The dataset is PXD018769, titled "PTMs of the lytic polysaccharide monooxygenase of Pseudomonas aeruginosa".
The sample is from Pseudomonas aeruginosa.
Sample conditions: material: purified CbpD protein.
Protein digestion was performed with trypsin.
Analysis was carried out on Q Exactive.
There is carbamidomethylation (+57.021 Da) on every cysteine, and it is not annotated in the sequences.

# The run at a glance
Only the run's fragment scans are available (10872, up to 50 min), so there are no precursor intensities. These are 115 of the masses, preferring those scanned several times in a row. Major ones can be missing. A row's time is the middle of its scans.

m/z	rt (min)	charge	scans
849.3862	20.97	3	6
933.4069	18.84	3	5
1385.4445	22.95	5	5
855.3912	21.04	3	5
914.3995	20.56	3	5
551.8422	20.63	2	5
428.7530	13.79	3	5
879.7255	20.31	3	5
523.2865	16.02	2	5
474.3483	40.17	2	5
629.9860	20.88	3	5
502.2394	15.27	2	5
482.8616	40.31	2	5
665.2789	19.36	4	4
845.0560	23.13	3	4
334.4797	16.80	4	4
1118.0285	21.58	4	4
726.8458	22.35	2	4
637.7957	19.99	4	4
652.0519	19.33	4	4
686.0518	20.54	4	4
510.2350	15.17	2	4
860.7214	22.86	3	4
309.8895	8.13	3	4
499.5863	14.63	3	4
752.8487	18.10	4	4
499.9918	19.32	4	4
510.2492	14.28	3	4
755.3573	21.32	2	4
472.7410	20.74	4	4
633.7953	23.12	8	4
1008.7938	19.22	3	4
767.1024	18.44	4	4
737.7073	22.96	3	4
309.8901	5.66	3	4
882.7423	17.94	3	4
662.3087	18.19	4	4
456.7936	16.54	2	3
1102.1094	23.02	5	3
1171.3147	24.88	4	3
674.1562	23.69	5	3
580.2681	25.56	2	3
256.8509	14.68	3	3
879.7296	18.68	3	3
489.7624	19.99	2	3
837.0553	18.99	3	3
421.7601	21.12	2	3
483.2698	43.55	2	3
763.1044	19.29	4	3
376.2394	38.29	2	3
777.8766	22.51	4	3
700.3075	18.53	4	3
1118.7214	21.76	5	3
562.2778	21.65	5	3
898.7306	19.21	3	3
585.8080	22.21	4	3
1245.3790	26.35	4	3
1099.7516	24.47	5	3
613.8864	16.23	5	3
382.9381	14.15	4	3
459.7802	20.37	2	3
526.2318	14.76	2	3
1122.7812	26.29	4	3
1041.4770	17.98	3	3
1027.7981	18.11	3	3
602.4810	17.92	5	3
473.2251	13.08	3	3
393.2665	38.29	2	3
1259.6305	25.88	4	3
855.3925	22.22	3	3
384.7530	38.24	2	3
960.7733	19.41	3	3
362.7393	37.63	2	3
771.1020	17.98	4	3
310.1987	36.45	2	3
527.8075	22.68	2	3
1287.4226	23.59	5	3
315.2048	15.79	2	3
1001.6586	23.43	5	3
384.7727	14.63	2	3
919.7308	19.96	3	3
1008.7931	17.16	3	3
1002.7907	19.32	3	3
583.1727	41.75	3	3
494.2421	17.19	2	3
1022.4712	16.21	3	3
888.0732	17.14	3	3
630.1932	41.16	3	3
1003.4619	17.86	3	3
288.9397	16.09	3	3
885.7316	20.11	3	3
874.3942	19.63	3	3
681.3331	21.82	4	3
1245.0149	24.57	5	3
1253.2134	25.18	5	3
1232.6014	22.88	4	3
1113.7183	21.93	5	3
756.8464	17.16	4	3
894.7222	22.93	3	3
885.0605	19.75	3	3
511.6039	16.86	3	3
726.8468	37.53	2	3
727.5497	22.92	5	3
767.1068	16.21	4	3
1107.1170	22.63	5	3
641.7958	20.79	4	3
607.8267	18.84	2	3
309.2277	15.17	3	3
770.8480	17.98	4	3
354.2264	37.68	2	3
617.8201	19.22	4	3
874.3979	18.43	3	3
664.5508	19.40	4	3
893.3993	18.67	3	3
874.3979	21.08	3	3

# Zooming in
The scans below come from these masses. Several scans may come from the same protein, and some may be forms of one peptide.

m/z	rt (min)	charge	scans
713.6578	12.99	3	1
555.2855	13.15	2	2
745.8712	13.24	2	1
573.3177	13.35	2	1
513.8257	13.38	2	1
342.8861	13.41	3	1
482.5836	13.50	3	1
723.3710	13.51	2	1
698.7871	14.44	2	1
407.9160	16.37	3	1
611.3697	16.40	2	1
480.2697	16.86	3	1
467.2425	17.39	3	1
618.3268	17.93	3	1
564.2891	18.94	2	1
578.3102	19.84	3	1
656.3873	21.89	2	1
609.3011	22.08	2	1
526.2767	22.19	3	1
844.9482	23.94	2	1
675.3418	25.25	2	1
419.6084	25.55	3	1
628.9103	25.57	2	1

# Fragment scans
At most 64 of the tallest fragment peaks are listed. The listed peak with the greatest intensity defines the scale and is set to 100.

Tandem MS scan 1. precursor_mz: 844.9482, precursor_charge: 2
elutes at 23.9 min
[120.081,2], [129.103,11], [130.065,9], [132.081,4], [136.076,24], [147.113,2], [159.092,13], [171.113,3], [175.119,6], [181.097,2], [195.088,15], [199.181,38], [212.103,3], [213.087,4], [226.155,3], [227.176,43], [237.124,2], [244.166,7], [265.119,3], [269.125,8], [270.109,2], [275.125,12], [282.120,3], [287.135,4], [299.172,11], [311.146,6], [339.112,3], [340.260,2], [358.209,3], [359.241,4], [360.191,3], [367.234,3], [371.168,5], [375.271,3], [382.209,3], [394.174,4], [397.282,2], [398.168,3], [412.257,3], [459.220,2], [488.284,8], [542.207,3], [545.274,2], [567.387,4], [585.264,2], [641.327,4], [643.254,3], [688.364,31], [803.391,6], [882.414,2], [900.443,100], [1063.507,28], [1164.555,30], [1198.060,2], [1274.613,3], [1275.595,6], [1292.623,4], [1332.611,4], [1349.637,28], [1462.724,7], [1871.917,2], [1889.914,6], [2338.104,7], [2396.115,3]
Peptide call: LLIGQTYPDAEELAR
Reliability: 99%
Peak identities: y8 at 900.44, b2 at 227.18, a2 at 199.18, y6 at 688.36, y10 at 1164.56, y9 at 1063.51, y12 at 1349.64, imm(Y) at 136.08, internal-IGQ at 299.17, internal-GQT-H2O at 269.13, y4 at 488.28, y13 at 1462.72, y7 at 803.39, y11-NH3 at 1275.60, y1 at 175.12, internal-GQT at 287.14, y3 at 359.24, y11 at 1292.62, y12-NH3 at 1332.61, internal-PD at 213.09, internal-IG at 171.11, internal-PDAEE at 542.21, internal-LIGQ at 412.26, y11-H2O at 1274.61, internal-TY at 265.12, b3 at 340.26, b4 at 397.28, internal-TY-CO at 237.12

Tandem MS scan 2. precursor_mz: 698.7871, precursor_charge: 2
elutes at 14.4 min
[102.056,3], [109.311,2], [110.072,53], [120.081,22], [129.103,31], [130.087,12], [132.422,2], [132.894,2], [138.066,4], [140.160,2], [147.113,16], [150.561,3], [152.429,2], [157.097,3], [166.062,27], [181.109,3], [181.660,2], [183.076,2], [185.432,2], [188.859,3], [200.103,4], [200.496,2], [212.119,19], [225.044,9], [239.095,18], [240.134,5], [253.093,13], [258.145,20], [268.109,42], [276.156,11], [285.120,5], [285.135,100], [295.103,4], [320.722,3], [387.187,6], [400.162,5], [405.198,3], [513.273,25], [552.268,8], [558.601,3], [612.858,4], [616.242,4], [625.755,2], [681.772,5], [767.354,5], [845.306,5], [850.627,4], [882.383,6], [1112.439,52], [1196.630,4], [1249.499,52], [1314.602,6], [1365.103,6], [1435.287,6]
Peptide call: FHDDDSQFEEK
Reliability: 99%
Peak identities: b2 at 285.14, imm(H) at 110.07, y10 at 1249.50, y9 at 1112.44, y1-H2O at 129.10, imm(F) at 120.08, y2-H2O at 258.15, y1 at 147.11, internal-HD at 253.09, y1-NH3 at 130.09, y2 at 276.16, y4 at 552.27, y3-H2O at 387.19, y7 at 882.38, b7 at 845.31, y6 at 767.35, b3 at 400.16, y10-H2O++ at 616.24, y3 at 405.20, imm(E) at 102.06

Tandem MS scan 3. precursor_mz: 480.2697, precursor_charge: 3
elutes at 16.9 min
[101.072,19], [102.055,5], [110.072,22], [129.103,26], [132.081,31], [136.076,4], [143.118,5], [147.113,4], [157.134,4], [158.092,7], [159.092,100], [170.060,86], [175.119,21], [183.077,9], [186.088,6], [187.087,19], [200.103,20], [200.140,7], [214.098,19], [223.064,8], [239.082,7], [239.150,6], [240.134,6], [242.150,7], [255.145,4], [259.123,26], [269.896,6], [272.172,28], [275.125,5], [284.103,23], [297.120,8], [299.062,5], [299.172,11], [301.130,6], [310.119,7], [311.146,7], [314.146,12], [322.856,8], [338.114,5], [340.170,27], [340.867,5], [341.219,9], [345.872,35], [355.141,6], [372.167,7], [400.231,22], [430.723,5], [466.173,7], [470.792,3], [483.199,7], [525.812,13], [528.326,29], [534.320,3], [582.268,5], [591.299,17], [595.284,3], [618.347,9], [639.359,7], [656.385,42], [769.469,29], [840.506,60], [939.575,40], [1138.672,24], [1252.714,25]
Peptide call: WNAQVALQKQPR
Reliability: 99%
Peak identities: imm(W) at 159.09, y7 at 840.51, y5 at 656.39, y8 at 939.58, y6 at 769.47, y4 at 528.33, y2 at 272.17, y11 at 1252.71, y10 at 1138.67, b2-NH3 at 284.10, y3 at 400.23, y1 at 175.12, internal-AQ at 200.10, imm(Q) at 101.07, y9-NH3++ at 525.81, internal-NAQ at 314.15, internal-AQV at 299.17, y11-NH3++ at 618.35, y1-NH3 at 158.09, internal-LQ at 242.15, y5-NH3 at 639.36, b4-NH3 at 483.20, b3 at 372.17, internal-NA at 186.09, b3-NH3 at 355.14, b2 at 301.13, b5-NH3 at 582.27, y2-NH3 at 255.15, y9++ at 534.32

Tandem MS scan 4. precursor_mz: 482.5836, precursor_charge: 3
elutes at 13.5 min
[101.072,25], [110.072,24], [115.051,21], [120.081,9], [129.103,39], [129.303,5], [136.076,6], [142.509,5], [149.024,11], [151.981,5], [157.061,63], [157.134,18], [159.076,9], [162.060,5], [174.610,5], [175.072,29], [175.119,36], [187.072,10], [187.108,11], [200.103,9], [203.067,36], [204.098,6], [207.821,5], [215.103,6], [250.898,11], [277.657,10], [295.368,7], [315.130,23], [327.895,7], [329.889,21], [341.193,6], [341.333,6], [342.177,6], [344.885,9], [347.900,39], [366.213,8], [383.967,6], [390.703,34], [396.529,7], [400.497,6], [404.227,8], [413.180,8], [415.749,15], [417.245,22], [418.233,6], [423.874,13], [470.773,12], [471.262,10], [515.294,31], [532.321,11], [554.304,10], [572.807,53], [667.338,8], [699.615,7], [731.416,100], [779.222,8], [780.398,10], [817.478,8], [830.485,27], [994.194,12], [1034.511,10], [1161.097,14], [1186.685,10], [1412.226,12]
Peptide call: SDVDAQVGAAKASAR
Reliability: 99%
Peak identities: y8 at 731.42, y12++ at 572.81, y1 at 175.12, b2 at 203.07, y11++ at 515.29, a2 at 175.07, y9 at 830.49, imm(Q) at 101.07, internal-DAQ at 315.13, y9++ at 415.75, y10-H2O++ at 470.77, y5 at 532.32, y10-NH3++ at 471.26, internal-GAA at 200.10, y4 at 404.23, y8++ at 366.21

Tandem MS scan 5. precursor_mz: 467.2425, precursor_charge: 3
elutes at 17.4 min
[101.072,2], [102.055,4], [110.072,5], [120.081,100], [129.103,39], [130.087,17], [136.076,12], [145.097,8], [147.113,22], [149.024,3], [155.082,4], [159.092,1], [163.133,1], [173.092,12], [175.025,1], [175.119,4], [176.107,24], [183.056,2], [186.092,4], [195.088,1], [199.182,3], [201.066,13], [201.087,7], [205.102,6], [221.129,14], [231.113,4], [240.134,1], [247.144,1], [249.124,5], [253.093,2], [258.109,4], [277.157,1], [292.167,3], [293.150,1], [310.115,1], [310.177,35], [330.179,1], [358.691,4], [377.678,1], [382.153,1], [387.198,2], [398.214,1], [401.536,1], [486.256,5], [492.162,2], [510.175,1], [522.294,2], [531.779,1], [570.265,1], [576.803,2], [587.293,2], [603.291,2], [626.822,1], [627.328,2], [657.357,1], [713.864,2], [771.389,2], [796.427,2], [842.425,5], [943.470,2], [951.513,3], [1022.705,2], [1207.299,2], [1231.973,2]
Peptide call: FTAEGVKEIDYK
Reliability: 99%
Peak identities: imm(F) at 120.08, y1-H2O at 129.10, y2 at 310.18, y1 at 147.11, y1-NH3 at 130.09, a2 at 221.13, imm(Y) at 136.08, internal-TA at 173.09, internal-TA-CO at 145.10, internal-AE at 201.09, b2 at 249.12, internal-KEID at 486.26, internal-TA-H2O at 155.08, imm(E) at 102.06, internal-AEG at 258.11, b2-H2O at 231.11, a3 at 292.17, y8 at 951.51, y2-NH3 at 293.15, y11++ at 626.82, y9-H2O++ at 531.78, y6++ at 398.21

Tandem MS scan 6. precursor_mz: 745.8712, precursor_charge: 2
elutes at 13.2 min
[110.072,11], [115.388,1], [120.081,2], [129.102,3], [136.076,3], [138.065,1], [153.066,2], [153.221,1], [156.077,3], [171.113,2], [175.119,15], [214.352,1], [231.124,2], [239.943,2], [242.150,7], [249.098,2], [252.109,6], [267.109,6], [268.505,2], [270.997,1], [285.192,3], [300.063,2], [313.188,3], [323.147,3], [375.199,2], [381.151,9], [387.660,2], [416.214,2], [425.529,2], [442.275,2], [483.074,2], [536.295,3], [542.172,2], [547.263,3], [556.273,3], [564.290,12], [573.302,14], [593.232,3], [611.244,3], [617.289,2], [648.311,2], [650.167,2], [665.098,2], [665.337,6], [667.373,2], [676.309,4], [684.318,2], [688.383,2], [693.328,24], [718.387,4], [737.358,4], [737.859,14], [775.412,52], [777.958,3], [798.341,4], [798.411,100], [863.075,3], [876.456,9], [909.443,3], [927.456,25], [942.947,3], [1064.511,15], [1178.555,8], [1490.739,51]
Peptide call: AGLANHEPQPTAER
Reliability: 99%
Peak identities: y7 at 798.41, prec at 1490.74, y8 at 927.46, b7 at 693.33, y1 at 175.12, y9 at 1064.51, y5 at 573.30, b6 at 564.29, imm(H) at 110.07, internal-NHE at 381.15, y10 at 1178.56, b3 at 242.15, a7 at 665.34, internal-HE at 267.11, internal-NH at 252.11, prec-NH3++ at 737.36, b7-NH3 at 676.31, a4 at 285.19, a6 at 536.30, y5-NH3 at 556.27, y8-H2O at 909.44, b6-NH3 at 547.26, internal-ANH at 323.15, b4 at 313.19, internal-HE-H2O at 249.10, internal-GL at 171.11, y3 at 375.20

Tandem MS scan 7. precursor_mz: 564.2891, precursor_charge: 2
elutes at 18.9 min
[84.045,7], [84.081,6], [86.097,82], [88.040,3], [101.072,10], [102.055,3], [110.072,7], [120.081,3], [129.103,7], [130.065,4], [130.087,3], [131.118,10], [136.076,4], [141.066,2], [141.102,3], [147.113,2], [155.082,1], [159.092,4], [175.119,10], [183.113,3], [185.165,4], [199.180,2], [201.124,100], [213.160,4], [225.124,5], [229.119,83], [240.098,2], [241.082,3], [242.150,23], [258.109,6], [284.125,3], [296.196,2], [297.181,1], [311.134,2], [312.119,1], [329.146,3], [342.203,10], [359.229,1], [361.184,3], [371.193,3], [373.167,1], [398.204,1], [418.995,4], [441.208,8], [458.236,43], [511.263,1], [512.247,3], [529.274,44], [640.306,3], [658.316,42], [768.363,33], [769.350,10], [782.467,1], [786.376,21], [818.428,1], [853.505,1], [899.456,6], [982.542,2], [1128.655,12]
Peptide call: DLLQEAPGER
Reliability: 99%
Peak identities: a2 at 201.12, b2 at 229.12, imm(L/I) at 86.10, y5 at 529.27, y4 at 458.24, y6 at 658.32, y7-H2O at 768.36, internal-LQ at 242.15, y7 at 786.38, y1 at 175.12, y7-NH3 at 769.35, b3 at 342.20, imm(Q) at 101.07, y4-NH3 at 441.21, imm(E-H2O) at 84.05, y8 at 899.46, internal-QE at 258.11, internal-LQE at 371.19, a1 at 88.04, internal-PGE at 284.13, y6-H2O at 640.31, internal-QEA at 329.15, y5-NH3 at 512.25, imm(E) at 102.06, y3 at 361.18, internal-QE-H2O at 240.10, internal-QEA-H2O at 311.13, internal-PG at 155.08, y5-H2O at 511.26

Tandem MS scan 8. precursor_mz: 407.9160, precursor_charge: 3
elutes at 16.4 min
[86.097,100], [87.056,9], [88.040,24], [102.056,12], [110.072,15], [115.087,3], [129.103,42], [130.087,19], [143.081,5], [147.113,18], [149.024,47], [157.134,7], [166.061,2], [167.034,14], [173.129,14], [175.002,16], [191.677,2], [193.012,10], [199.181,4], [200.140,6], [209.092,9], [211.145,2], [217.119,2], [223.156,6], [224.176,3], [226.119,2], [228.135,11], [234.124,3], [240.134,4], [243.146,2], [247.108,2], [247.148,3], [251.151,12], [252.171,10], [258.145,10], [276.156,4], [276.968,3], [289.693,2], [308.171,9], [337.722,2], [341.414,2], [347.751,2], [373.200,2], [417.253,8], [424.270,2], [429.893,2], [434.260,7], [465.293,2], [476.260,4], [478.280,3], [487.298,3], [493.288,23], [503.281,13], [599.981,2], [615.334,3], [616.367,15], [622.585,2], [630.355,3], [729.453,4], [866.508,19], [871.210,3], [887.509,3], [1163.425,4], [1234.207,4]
Peptide call: NKIHIINLEK
Reliability: 99%
Peak identities: imm(L/I) at 86.10, y1-H2O at 129.10, b4 at 493.29, y1-NH3 at 130.09, y7 at 866.51, y1 at 147.11, y5 at 616.37, imm(H) at 110.07, y4 at 503.28, imm(E) at 102.06, internal-IH at 251.15, internal-IN at 228.14, y2-H2O at 258.15, a1 at 87.06, b7++ at 417.25, internal-IH-CO at 223.16, internal-IN-CO at 200.14, y6 at 729.45, b4-NH3 at 476.26, y2 at 276.16, internal-HIIN at 478.28, b4++ at 247.15, b2-NH3 at 226.12, a4 at 465.29, b2 at 243.15

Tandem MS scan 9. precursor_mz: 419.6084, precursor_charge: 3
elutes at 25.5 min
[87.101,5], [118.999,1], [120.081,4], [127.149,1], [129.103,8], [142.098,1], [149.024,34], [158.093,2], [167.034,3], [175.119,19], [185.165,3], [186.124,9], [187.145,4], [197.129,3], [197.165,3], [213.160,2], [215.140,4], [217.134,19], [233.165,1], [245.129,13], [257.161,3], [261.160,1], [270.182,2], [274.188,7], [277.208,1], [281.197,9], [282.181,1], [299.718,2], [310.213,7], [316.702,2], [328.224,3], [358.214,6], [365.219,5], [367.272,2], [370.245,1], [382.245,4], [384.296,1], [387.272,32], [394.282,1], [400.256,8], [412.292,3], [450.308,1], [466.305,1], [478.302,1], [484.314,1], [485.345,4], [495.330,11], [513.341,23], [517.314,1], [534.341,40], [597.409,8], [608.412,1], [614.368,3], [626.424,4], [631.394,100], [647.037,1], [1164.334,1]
Peptide call: GKLTLLPFLVR
Reliability: 99%
Peak identities: y5 at 631.39, y4 at 534.34, y3 at 387.27, b5 at 513.34, y1 at 175.12, internal-PF-CO at 217.13, internal-PF at 245.13, b5-H2O at 495.33, b2 at 186.12, b3-H2O at 281.20, b4 at 400.26, internal-LTL-H2O at 310.21, y2 at 274.19, internal-LPF at 358.21, b6 at 626.42, a5 at 485.35, imm(F) at 120.08, b4-H2O at 382.25, internal-LT at 215.14, internal-LT-CO at 187.15, internal-LT-H2O at 197.13, y5-NH3 at 614.37, y2-NH3 at 257.16, internal-LV-CO at 185.17, internal-LTL at 328.22, y1-NH3 at 158.09, internal-LV at 213.16, y4-NH3 at 517.31, b6-H2O at 608.41, y3-NH3 at 370.25, internal-FL at 261.16, internal-FL-CO at 233.17, b3-NH3 at 282.18

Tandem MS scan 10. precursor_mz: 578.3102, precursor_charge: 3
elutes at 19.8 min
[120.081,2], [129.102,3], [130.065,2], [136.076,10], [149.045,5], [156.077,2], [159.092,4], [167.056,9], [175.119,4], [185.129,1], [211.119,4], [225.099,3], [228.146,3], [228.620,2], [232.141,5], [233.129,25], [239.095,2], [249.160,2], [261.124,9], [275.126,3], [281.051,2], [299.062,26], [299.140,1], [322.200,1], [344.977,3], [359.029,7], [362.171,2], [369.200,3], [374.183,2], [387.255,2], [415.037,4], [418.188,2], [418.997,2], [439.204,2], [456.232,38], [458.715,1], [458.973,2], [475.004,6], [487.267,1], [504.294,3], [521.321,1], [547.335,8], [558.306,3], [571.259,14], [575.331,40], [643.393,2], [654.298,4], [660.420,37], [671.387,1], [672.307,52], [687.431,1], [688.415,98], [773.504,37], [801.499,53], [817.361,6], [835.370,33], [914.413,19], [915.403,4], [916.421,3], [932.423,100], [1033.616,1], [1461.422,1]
Peptide call: ARYLALLPYTDSHGR
Reliability: 99%
Peak identities: y8 at 932.42, b6 at 688.42, b7 at 801.50, y6 at 672.31, b5 at 575.33, y4 at 456.23, a6 at 660.42, a7 at 773.50, y7 at 835.37, internal-PY-CO at 233.13, y8-H2O at 914.41, y5 at 571.26, imm(Y) at 136.08, internal-PY at 261.12, a5 at 547.34, y7-H2O at 817.36, y2 at 232.14, b2-NH3 at 211.12, y6-H2O at 654.30, y1 at 175.12, y8-NH3 at 915.40, y3 at 369.20, b4 at 504.29, internal-SH at 225.10, b2 at 228.15, b5-NH3 at 558.31, b3-NH3 at 374.18, internal-PYT at 362.17, y7++ at 418.19, y4++ at 228.62, y4-NH3 at 439.20, b6-NH3 at 671.39, internal-LA at 185.13, b4-NH3 at 487.27

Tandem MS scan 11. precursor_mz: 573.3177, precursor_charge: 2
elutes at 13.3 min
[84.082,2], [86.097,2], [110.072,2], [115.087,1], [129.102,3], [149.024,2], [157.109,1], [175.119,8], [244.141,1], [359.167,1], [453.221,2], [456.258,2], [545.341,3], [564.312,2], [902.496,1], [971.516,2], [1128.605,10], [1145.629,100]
Peptide call: SRDLEKLER
Reliability: 90%
Peak identities: prec at 1145.63, y1 at 175.12, y4 at 545.34, prec-H2O++ at 564.31, b8 at 971.52, imm(K-NH3) at 84.08, imm(L/I) at 86.10, b2 at 244.14, y1-H2O at 157.11, b3 at 359.17, y7 at 902.50

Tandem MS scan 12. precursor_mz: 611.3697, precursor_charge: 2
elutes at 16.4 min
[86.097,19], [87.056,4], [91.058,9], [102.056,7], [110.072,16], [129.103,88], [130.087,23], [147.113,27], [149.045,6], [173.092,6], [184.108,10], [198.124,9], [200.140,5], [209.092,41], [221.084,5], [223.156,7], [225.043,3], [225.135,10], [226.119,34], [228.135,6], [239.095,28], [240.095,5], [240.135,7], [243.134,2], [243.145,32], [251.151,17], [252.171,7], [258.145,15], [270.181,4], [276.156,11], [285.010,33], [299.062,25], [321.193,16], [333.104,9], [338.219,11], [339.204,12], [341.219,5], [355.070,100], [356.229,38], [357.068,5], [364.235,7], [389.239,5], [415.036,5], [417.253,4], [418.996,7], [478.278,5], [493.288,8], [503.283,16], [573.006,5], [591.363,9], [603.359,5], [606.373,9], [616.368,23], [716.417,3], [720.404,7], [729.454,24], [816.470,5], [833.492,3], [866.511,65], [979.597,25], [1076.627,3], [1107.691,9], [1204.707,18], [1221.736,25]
The same neutral mass as scan 8, at another charge and at about the same time. The peaks in common include that scan's b4, b7++, y1, y2, y4, y5, y6 and y7.
Peptide call: NKIHIINLEK
Reliability: 99%
Peak identities: y1-H2O at 129.10, y7 at 866.51, b3 at 356.23, b2-NH3 at 226.12, b2 at 243.15, y1 at 147.11, prec at 1221.74, y8 at 979.60, y6 at 729.45, y1-NH3 at 130.09, y5 at 616.37, imm(L/I) at 86.10, internal-IH at 251.15, imm(H) at 110.07, y4 at 503.28, y2-H2O at 258.15, b3-NH3 at 339.20, b3-H2O at 338.22, y2 at 276.16, b2-H2O at 225.14, b5 at 606.37, y9 at 1107.69, b4 at 493.29, internal-IHI at 364.24, imm(E) at 102.06, internal-IH-CO at 223.16, internal-IN at 228.14, internal-HIIN at 478.28, y3 at 389.24, internal-IIN at 341.22, b7-NH3 at 816.47, internal-IN-CO at 200.14, b7++ at 417.25, a1 at 87.06, internal-LE at 243.13

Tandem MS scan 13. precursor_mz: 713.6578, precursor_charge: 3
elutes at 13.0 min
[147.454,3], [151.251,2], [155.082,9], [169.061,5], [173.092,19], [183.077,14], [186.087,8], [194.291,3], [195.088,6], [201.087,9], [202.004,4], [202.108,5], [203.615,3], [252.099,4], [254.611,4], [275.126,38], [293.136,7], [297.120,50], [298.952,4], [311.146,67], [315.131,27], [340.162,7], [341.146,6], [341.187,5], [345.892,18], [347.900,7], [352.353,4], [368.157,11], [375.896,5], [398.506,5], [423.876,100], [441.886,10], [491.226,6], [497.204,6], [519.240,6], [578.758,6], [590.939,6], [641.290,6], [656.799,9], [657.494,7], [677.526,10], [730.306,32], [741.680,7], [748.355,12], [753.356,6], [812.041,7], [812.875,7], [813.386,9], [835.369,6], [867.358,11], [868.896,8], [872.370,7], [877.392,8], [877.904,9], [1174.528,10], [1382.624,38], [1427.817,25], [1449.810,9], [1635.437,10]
Peptide call: EANAEEIAHGHIHGEGGHHH
Reliability: 99%
Peak identities: b3-H2O at 297.12, y13 at 1382.62, y2-H2O at 275.13, y7 at 730.31, b3 at 315.13, a2 at 173.09, b2-H2O at 183.08, y14++ at 748.36, y8 at 867.36, b4-H2O at 368.16, y11 at 1174.53, b2 at 201.09, y16++ at 877.39, y2 at 293.14, y15++ at 812.88, b5-H2O at 497.20, y11-H2O++ at 578.76

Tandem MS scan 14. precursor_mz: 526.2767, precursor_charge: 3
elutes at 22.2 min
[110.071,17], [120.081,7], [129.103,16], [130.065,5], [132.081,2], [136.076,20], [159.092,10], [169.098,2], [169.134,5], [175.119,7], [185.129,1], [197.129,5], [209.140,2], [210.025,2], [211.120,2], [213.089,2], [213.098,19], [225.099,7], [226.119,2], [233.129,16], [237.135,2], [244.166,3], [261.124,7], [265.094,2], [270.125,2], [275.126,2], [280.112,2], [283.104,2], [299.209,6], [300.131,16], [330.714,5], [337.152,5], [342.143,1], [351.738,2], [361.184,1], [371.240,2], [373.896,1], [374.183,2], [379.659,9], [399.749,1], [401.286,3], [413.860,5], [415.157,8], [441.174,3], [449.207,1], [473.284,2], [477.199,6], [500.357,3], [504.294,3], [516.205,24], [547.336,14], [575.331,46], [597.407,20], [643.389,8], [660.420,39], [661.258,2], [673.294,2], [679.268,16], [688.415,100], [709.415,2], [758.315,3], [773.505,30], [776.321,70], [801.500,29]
Compared with scan 10, this peptide measures about 156.10 Da lighter. Shared peaks include scan 10's b4, b5, b6 and b7. Shifted by that mass: that scan's y3 to 213.10 (y2 here), y4 to 300.13 (y3 here), y5 to 415.16 (y4 here), y6 to 516.21 (y5 here), y7 to 679.27 (y6 here).
Peptide call: ARYLALLPYTDSHG
Reliability: 99%
Peak identities: b6 at 688.42, y7 at 776.32, b5 at 575.33, a6 at 660.42, a7 at 773.51, b7 at 801.50, y5 at 516.21, imm(Y) at 136.08, y2 at 213.10, imm(H) at 110.07, internal-PY-CO at 233.13, y3 at 300.13, y6 at 679.27, a5 at 547.34, y7-H2O++ at 379.66, y4 at 415.16, internal-SH at 225.10, internal-PY at 261.12, internal-PYTD at 477.20, internal-TDSH at 441.17, b4 at 504.29, y7-H2O at 758.32, b2-NH3 at 211.12, b3-NH3 at 374.18, y6-H2O at 661.26, internal-LA at 185.13

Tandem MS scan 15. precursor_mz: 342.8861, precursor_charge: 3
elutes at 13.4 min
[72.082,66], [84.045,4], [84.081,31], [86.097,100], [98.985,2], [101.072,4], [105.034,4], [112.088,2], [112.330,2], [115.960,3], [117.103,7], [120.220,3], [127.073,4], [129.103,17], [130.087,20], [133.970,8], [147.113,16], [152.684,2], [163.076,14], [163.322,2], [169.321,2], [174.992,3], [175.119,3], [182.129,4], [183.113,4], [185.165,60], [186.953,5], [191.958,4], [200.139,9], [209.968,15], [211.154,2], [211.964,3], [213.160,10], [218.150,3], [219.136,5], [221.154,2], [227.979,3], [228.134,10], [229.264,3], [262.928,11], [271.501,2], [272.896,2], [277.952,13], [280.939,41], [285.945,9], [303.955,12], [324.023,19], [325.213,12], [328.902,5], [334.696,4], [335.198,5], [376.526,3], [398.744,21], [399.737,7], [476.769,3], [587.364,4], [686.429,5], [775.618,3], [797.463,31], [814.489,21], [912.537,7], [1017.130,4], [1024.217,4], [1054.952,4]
Peptide call: LVQVNRVAK
Reliability: 99%
Peak identities: imm(L/I) at 86.10, imm(V) at 72.08, a2 at 185.17, y7-NH3 at 797.46, imm(K-NH3) at 84.08, y7 at 814.49, y1-NH3 at 130.09, y1-H2O at 129.10, y1 at 147.11, b2 at 213.16, internal-VQ at 228.13, y2-H2O at 200.14, y6 at 686.43, imm(Q-NH3) at 84.05, imm(Q) at 101.07, y5 at 587.36, y2 at 218.15, imm(R-NH3) at 112.09

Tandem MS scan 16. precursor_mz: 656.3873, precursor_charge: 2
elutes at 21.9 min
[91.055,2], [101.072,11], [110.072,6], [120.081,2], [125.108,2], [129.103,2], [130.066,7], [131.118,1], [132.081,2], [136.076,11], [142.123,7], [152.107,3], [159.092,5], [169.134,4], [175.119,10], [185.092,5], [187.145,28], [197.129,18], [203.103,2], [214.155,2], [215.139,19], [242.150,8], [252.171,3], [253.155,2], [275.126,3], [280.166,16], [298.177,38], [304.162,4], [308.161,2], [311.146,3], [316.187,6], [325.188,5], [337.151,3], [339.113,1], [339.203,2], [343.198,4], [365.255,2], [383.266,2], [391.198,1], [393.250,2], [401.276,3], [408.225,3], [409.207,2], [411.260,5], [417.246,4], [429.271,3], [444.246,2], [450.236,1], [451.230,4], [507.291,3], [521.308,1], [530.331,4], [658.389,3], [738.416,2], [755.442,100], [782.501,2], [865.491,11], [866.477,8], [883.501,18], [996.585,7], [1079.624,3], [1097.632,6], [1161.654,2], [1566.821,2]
Peptide call: LTTLQPQLLER
Reliability: 99%
Peak identities: y6 at 755.44, b3-H2O at 298.18, a2 at 187.15, b2 at 215.14, b2-H2O at 197.13, y7 at 883.50, y7-H2O at 865.49, imm(Q) at 101.07, y1 at 175.12, y7-NH3 at 866.48, internal-LQ at 242.15, y8 at 996.59, b3 at 316.19, y9 at 1097.63, b4-H2O at 411.26, internal-TLQ-H2O at 325.19, internal-TT-H2O at 185.09, y3 at 417.25, internal-TLQ at 343.20, y4 at 530.33, y2 at 304.16, a4 at 401.28, y9-H2O at 1079.62, y5 at 658.39, b4 at 429.27, y6-NH3 at 738.42, internal-LQP at 339.20, internal-TT at 203.10, internal-TTLQ at 444.25, internal-LQ-CO at 214.16

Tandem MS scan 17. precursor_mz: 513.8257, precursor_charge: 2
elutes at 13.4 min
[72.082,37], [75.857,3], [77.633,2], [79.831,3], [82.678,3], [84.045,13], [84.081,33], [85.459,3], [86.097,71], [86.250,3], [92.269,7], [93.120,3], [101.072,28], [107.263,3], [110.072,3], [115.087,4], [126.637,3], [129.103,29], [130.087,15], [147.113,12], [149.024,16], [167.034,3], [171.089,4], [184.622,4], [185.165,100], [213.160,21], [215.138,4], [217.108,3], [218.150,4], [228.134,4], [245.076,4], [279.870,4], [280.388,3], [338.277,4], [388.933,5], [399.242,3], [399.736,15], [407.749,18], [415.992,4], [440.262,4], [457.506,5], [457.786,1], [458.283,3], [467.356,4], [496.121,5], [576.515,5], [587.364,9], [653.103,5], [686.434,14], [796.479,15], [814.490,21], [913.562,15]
Same neutral mass as scan 15, in a different charge state and at about the same time. The peaks in common include that scan's b2, y1, y2, y5, y6 and y7.
Peptide call: LVQVNRVAK
Reliability: 99%
Peak identities: a2 at 185.17, imm(L/I) at 86.10, imm(V) at 72.08, imm(K-NH3) at 84.08, y1-H2O at 129.10, imm(Q) at 101.07, y7 at 814.49, b2 at 213.16, y7++ at 407.75, y1-NH3 at 130.09, y8 at 913.56, y6 at 686.43, imm(Q-NH3) at 84.05, y1 at 147.11, y5 at 587.36, y2 at 218.15, internal-VQ at 228.13

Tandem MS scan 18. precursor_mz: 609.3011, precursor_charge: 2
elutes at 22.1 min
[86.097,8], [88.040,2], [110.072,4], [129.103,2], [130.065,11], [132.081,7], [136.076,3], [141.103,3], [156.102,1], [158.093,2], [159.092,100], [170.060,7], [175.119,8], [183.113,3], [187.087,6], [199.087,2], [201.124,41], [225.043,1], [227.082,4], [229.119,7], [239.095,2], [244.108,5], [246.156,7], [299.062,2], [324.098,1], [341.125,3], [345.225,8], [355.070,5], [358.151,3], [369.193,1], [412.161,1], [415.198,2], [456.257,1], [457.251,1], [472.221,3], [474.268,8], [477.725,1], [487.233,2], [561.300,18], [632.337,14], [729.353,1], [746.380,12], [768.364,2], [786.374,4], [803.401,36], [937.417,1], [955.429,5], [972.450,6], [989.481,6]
Peptide call: DLWGNASEVAR
Reliability: 99%
Peak identities: imm(W) at 159.09, a2 at 201.12, y8 at 803.40, y5 at 561.30, y6 at 632.34, y7 at 746.38, y3 at 345.23, y1 at 175.12, y4 at 474.27, imm(L/I) at 86.10, b2 at 229.12, y2 at 246.16, b9 at 972.45, y9 at 989.48, internal-WG at 244.11, y8-NH3 at 786.37, b4 at 472.22, internal-WGN at 358.15, y1-NH3 at 158.09, a1 at 88.04, b3 at 415.20, y7-NH3 at 729.35, y4-H2O at 456.26

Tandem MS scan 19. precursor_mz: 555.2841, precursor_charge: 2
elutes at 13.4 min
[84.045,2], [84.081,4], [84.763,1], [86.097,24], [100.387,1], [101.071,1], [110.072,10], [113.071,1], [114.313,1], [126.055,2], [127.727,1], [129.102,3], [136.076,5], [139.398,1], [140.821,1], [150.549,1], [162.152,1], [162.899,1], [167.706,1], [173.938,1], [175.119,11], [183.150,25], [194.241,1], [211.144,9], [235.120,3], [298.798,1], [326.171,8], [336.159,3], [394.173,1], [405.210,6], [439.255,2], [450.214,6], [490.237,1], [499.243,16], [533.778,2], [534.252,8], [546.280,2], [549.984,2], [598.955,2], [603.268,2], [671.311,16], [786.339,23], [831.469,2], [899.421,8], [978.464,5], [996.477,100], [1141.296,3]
Peptide call: IPLDHETER
Reliability: 99%
Peak identities: y8 at 996.48, a2 at 183.15, imm(L/I) at 86.10, y6 at 786.34, y5 at 671.31, y1 at 175.12, imm(H) at 110.07, b2 at 211.14, y7 at 899.42, y4 at 534.25, internal-PLD at 326.17, y7++ at 450.21, y3 at 405.21, y8-H2O at 978.46, y5++ at 336.16, prec-H2O++ at 546.28, imm(E-H2O) at 84.05, b4 at 439.26

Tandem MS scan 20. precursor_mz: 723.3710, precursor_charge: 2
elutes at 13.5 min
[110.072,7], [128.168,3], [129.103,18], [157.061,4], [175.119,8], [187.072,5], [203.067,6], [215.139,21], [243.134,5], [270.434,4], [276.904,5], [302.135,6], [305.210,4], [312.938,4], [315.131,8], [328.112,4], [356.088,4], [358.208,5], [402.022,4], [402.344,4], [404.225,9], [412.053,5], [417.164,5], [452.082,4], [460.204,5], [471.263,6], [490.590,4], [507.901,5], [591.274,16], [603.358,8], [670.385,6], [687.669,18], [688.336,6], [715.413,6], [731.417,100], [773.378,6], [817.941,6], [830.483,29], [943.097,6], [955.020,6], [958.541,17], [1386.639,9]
Same neutral mass as scan 4, at another charge and at about the same time. Recurring here: scan 4's b2, y1, y4, y8 and y9.
Peptide call: SDVDAQVGAAKASAR
Reliability: 99%
Peak identities: y8 at 731.42, y9 at 830.48, y10 at 958.54, y4 at 404.23, y1 at 175.12, y6 at 603.36, internal-DAQ at 315.13, b3 at 302.14, b2 at 203.07, y10-NH3++ at 471.26, internal-DA at 187.07, internal-AKAS at 358.21, b4 at 417.16

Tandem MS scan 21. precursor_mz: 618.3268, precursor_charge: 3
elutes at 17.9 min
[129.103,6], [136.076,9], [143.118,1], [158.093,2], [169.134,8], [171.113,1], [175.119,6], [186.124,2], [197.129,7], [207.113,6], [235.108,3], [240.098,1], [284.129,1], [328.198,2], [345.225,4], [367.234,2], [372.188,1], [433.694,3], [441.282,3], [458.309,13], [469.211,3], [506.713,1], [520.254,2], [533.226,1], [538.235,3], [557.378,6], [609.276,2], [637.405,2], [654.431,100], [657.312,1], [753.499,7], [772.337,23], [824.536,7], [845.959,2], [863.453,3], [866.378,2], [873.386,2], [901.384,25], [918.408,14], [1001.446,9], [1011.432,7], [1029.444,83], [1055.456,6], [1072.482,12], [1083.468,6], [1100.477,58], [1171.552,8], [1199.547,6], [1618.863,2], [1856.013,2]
Peptide call: YAERHDEQAVPVIGLR
Reliability: 99%
Peak identities: y6 at 654.43, b8 at 1029.44, b9 at 1100.48, b7 at 901.38, b6 at 772.34, y4 at 458.31, a9 at 1072.48, imm(Y) at 136.08, a8 at 1001.45, a10 at 1171.55, internal-VP-CO at 169.13, internal-VP at 197.13, b8-H2O at 1011.43, y8 at 824.54, y7 at 753.50, b10 at 1199.55, y1 at 175.12, y5 at 557.38, a2 at 207.11, y3 at 345.23, y4-NH3 at 441.28, internal-ERHD at 538.24, b2 at 235.11, a7 at 873.39, y6-NH3 at 637.41, b4 at 520.25, internal-AVPV at 367.23, y14 at 1618.86, y3-NH3 at 328.20, y1-NH3 at 158.09, b5 at 657.31, b8-NH3++ at 506.71, internal-AV-CO at 143.12, internal-AV at 171.11

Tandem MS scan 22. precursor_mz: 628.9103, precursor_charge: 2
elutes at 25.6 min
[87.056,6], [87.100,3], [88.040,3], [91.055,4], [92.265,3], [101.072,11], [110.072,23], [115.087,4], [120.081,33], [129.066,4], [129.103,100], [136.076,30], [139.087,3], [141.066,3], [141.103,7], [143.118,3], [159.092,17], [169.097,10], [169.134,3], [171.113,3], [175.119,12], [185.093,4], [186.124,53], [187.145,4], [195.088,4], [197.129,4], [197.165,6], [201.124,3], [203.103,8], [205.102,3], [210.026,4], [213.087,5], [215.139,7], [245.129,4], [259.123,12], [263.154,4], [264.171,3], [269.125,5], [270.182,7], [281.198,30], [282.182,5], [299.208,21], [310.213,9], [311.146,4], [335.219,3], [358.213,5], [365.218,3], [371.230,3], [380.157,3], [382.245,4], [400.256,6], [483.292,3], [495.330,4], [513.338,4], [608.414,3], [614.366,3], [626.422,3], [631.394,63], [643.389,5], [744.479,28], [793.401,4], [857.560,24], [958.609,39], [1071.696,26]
Same neutral mass as scan 9, in a different charge state and at about the same time. Shared peaks include scan 9's b2, b4, b5, b6, y1 and y5.
Peptide call: GKLTLLPFLVR
Reliability: 99%
Peak identities: y5 at 631.39, b2 at 186.12, y8 at 958.61, imm(F) at 120.08, b3-H2O at 281.20, y6 at 744.48, y9 at 1071.70, y7 at 857.56, b3 at 299.21, y1 at 175.12, b2-NH3 at 169.10, internal-LT at 215.14, b4 at 400.26, b3-NH3 at 282.18, internal-LPF at 358.21, internal-PF at 245.13, internal-LT-H2O at 197.13, internal-LT-CO at 187.15, b5-H2O at 495.33, b5 at 513.34, b4-H2O at 382.25, y5-NH3 at 614.37, b6 at 626.42, b6-H2O at 608.41

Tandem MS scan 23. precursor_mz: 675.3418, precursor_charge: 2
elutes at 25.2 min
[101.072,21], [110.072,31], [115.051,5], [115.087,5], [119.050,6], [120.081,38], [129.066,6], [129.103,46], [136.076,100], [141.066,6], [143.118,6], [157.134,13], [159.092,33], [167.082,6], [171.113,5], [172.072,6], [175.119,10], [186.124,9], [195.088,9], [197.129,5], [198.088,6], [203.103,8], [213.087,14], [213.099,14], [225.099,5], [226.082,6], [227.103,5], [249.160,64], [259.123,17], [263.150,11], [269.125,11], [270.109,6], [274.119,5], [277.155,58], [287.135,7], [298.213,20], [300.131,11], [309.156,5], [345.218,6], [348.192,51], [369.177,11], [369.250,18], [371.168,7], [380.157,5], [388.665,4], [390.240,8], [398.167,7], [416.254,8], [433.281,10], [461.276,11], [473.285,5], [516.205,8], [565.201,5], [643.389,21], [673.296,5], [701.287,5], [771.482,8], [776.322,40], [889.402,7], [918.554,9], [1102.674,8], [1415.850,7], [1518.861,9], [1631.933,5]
Against scan 14, the neutral mass is about 227.14 Da lighter. Shared peaks include scan 14's y2, y3, y5 and y7. Shifted by that mass: scan 14's b4 to 277.16 (b2 here), b5 to 348.19 (b3 here), b6 to 461.28 (b4 here).
Peptide call: YLALLPYTDSHG
Reliability: 99%
Peak identities: imm(Y) at 136.08, a2 at 249.16, b2 at 277.16, b3 at 348.19, y7 at 776.32, imm(H) at 110.07, internal-LAL at 298.21, y2 at 213.10, y3 at 300.13, b4 at 461.28, a4 at 433.28, y2-H2O at 195.09, y5 at 516.21, y8 at 889.40, internal-PYTDSH at 701.29, internal-SH at 225.10, y7++ at 388.67

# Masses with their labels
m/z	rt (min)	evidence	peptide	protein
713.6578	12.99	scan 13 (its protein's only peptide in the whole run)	EANAEEIAHGHIHGEGGHHH	slyD (rests on one peptide)
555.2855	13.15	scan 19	IPLDHETER	cphA
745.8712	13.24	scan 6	AGLANHEPQPTAER	cphA
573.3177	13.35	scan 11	SRDLEKLER	rpsB
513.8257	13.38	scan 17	LVQVNRVAK	rpsE
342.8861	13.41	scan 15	LVQVNRVAK	rpsE
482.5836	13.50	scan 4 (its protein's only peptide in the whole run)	SDVDAQVGAAKASAR	Poly(3-hydroxyalkanoate) granule-associated protein PhaF (A0A3R8Y148) (rests on one peptide)
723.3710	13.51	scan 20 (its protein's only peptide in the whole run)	SDVDAQVGAAKASAR	Poly(3-hydroxyalkanoate) granule-associated protein PhaF (A0A3R8Y148) (rests on one peptide)
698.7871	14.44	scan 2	FHDDDSQFEEK	darP
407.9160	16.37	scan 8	NKIHIINLEK	rpsB
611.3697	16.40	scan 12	NKIHIINLEK	rpsB
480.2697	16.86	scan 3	WNAQVALQKQPR	rpsN
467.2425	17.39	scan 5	FTAEGVKEIDYK	rpsR
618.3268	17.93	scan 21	YAERHDEQAVPVIGLR	bkdB
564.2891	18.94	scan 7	DLLQEAPGER	cphA
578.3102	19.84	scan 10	ARYLALLPYTDSHGR	rpsR
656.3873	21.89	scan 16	LTTLQPQLLER	darP
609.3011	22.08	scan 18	DLWGNASEVAR	bkdB
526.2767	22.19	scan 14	ARYLALLPYTDSHG	rpsR
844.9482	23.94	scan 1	LLIGQTYPDAEELAR	cphA
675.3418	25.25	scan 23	YLALLPYTDSHG	rpsR
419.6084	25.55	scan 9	GKLTLLPFLVR	bkdB
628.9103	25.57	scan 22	GKLTLLPFLVR	bkdB

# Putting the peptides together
- Scans 1, 6, 7 and 19: 4 peptides of Cyanophycin synthetase (cphA, A0A0D6GP69). These scans cover residues 51-75, 467-475 and 558-571 of its 585 residues.
- Scans 2 and 16: 2 peptides of Dual-action ribosomal maturation protein DarP (darP, Q9HVU8). These scans cover residues 4-14 and 33-43 of its 174 residues.
- Scans 5, 10, 14 and 23: 4 peptides of Small ribosomal subunit protein bS18 (rpsR, Q9HUN0). These scans cover residues 13-24 and 62-76 of its 76 residues.
- Scans 8, 11 and 12: 2 peptides of Small ribosomal subunit protein uS2 (rpsB, O82850). These scans cover residues 36-45 and 138-146 of its 246 residues.
- Scans 9, 18, 21 and 22: 3 peptides of Lipoamide acyltransferase component of branched-chain alpha-keto acid dehydrogenase complex (bkdB, Q9I1M0). These scans cover residues 193-208, 252-262 and 315-325 of its 428 residues.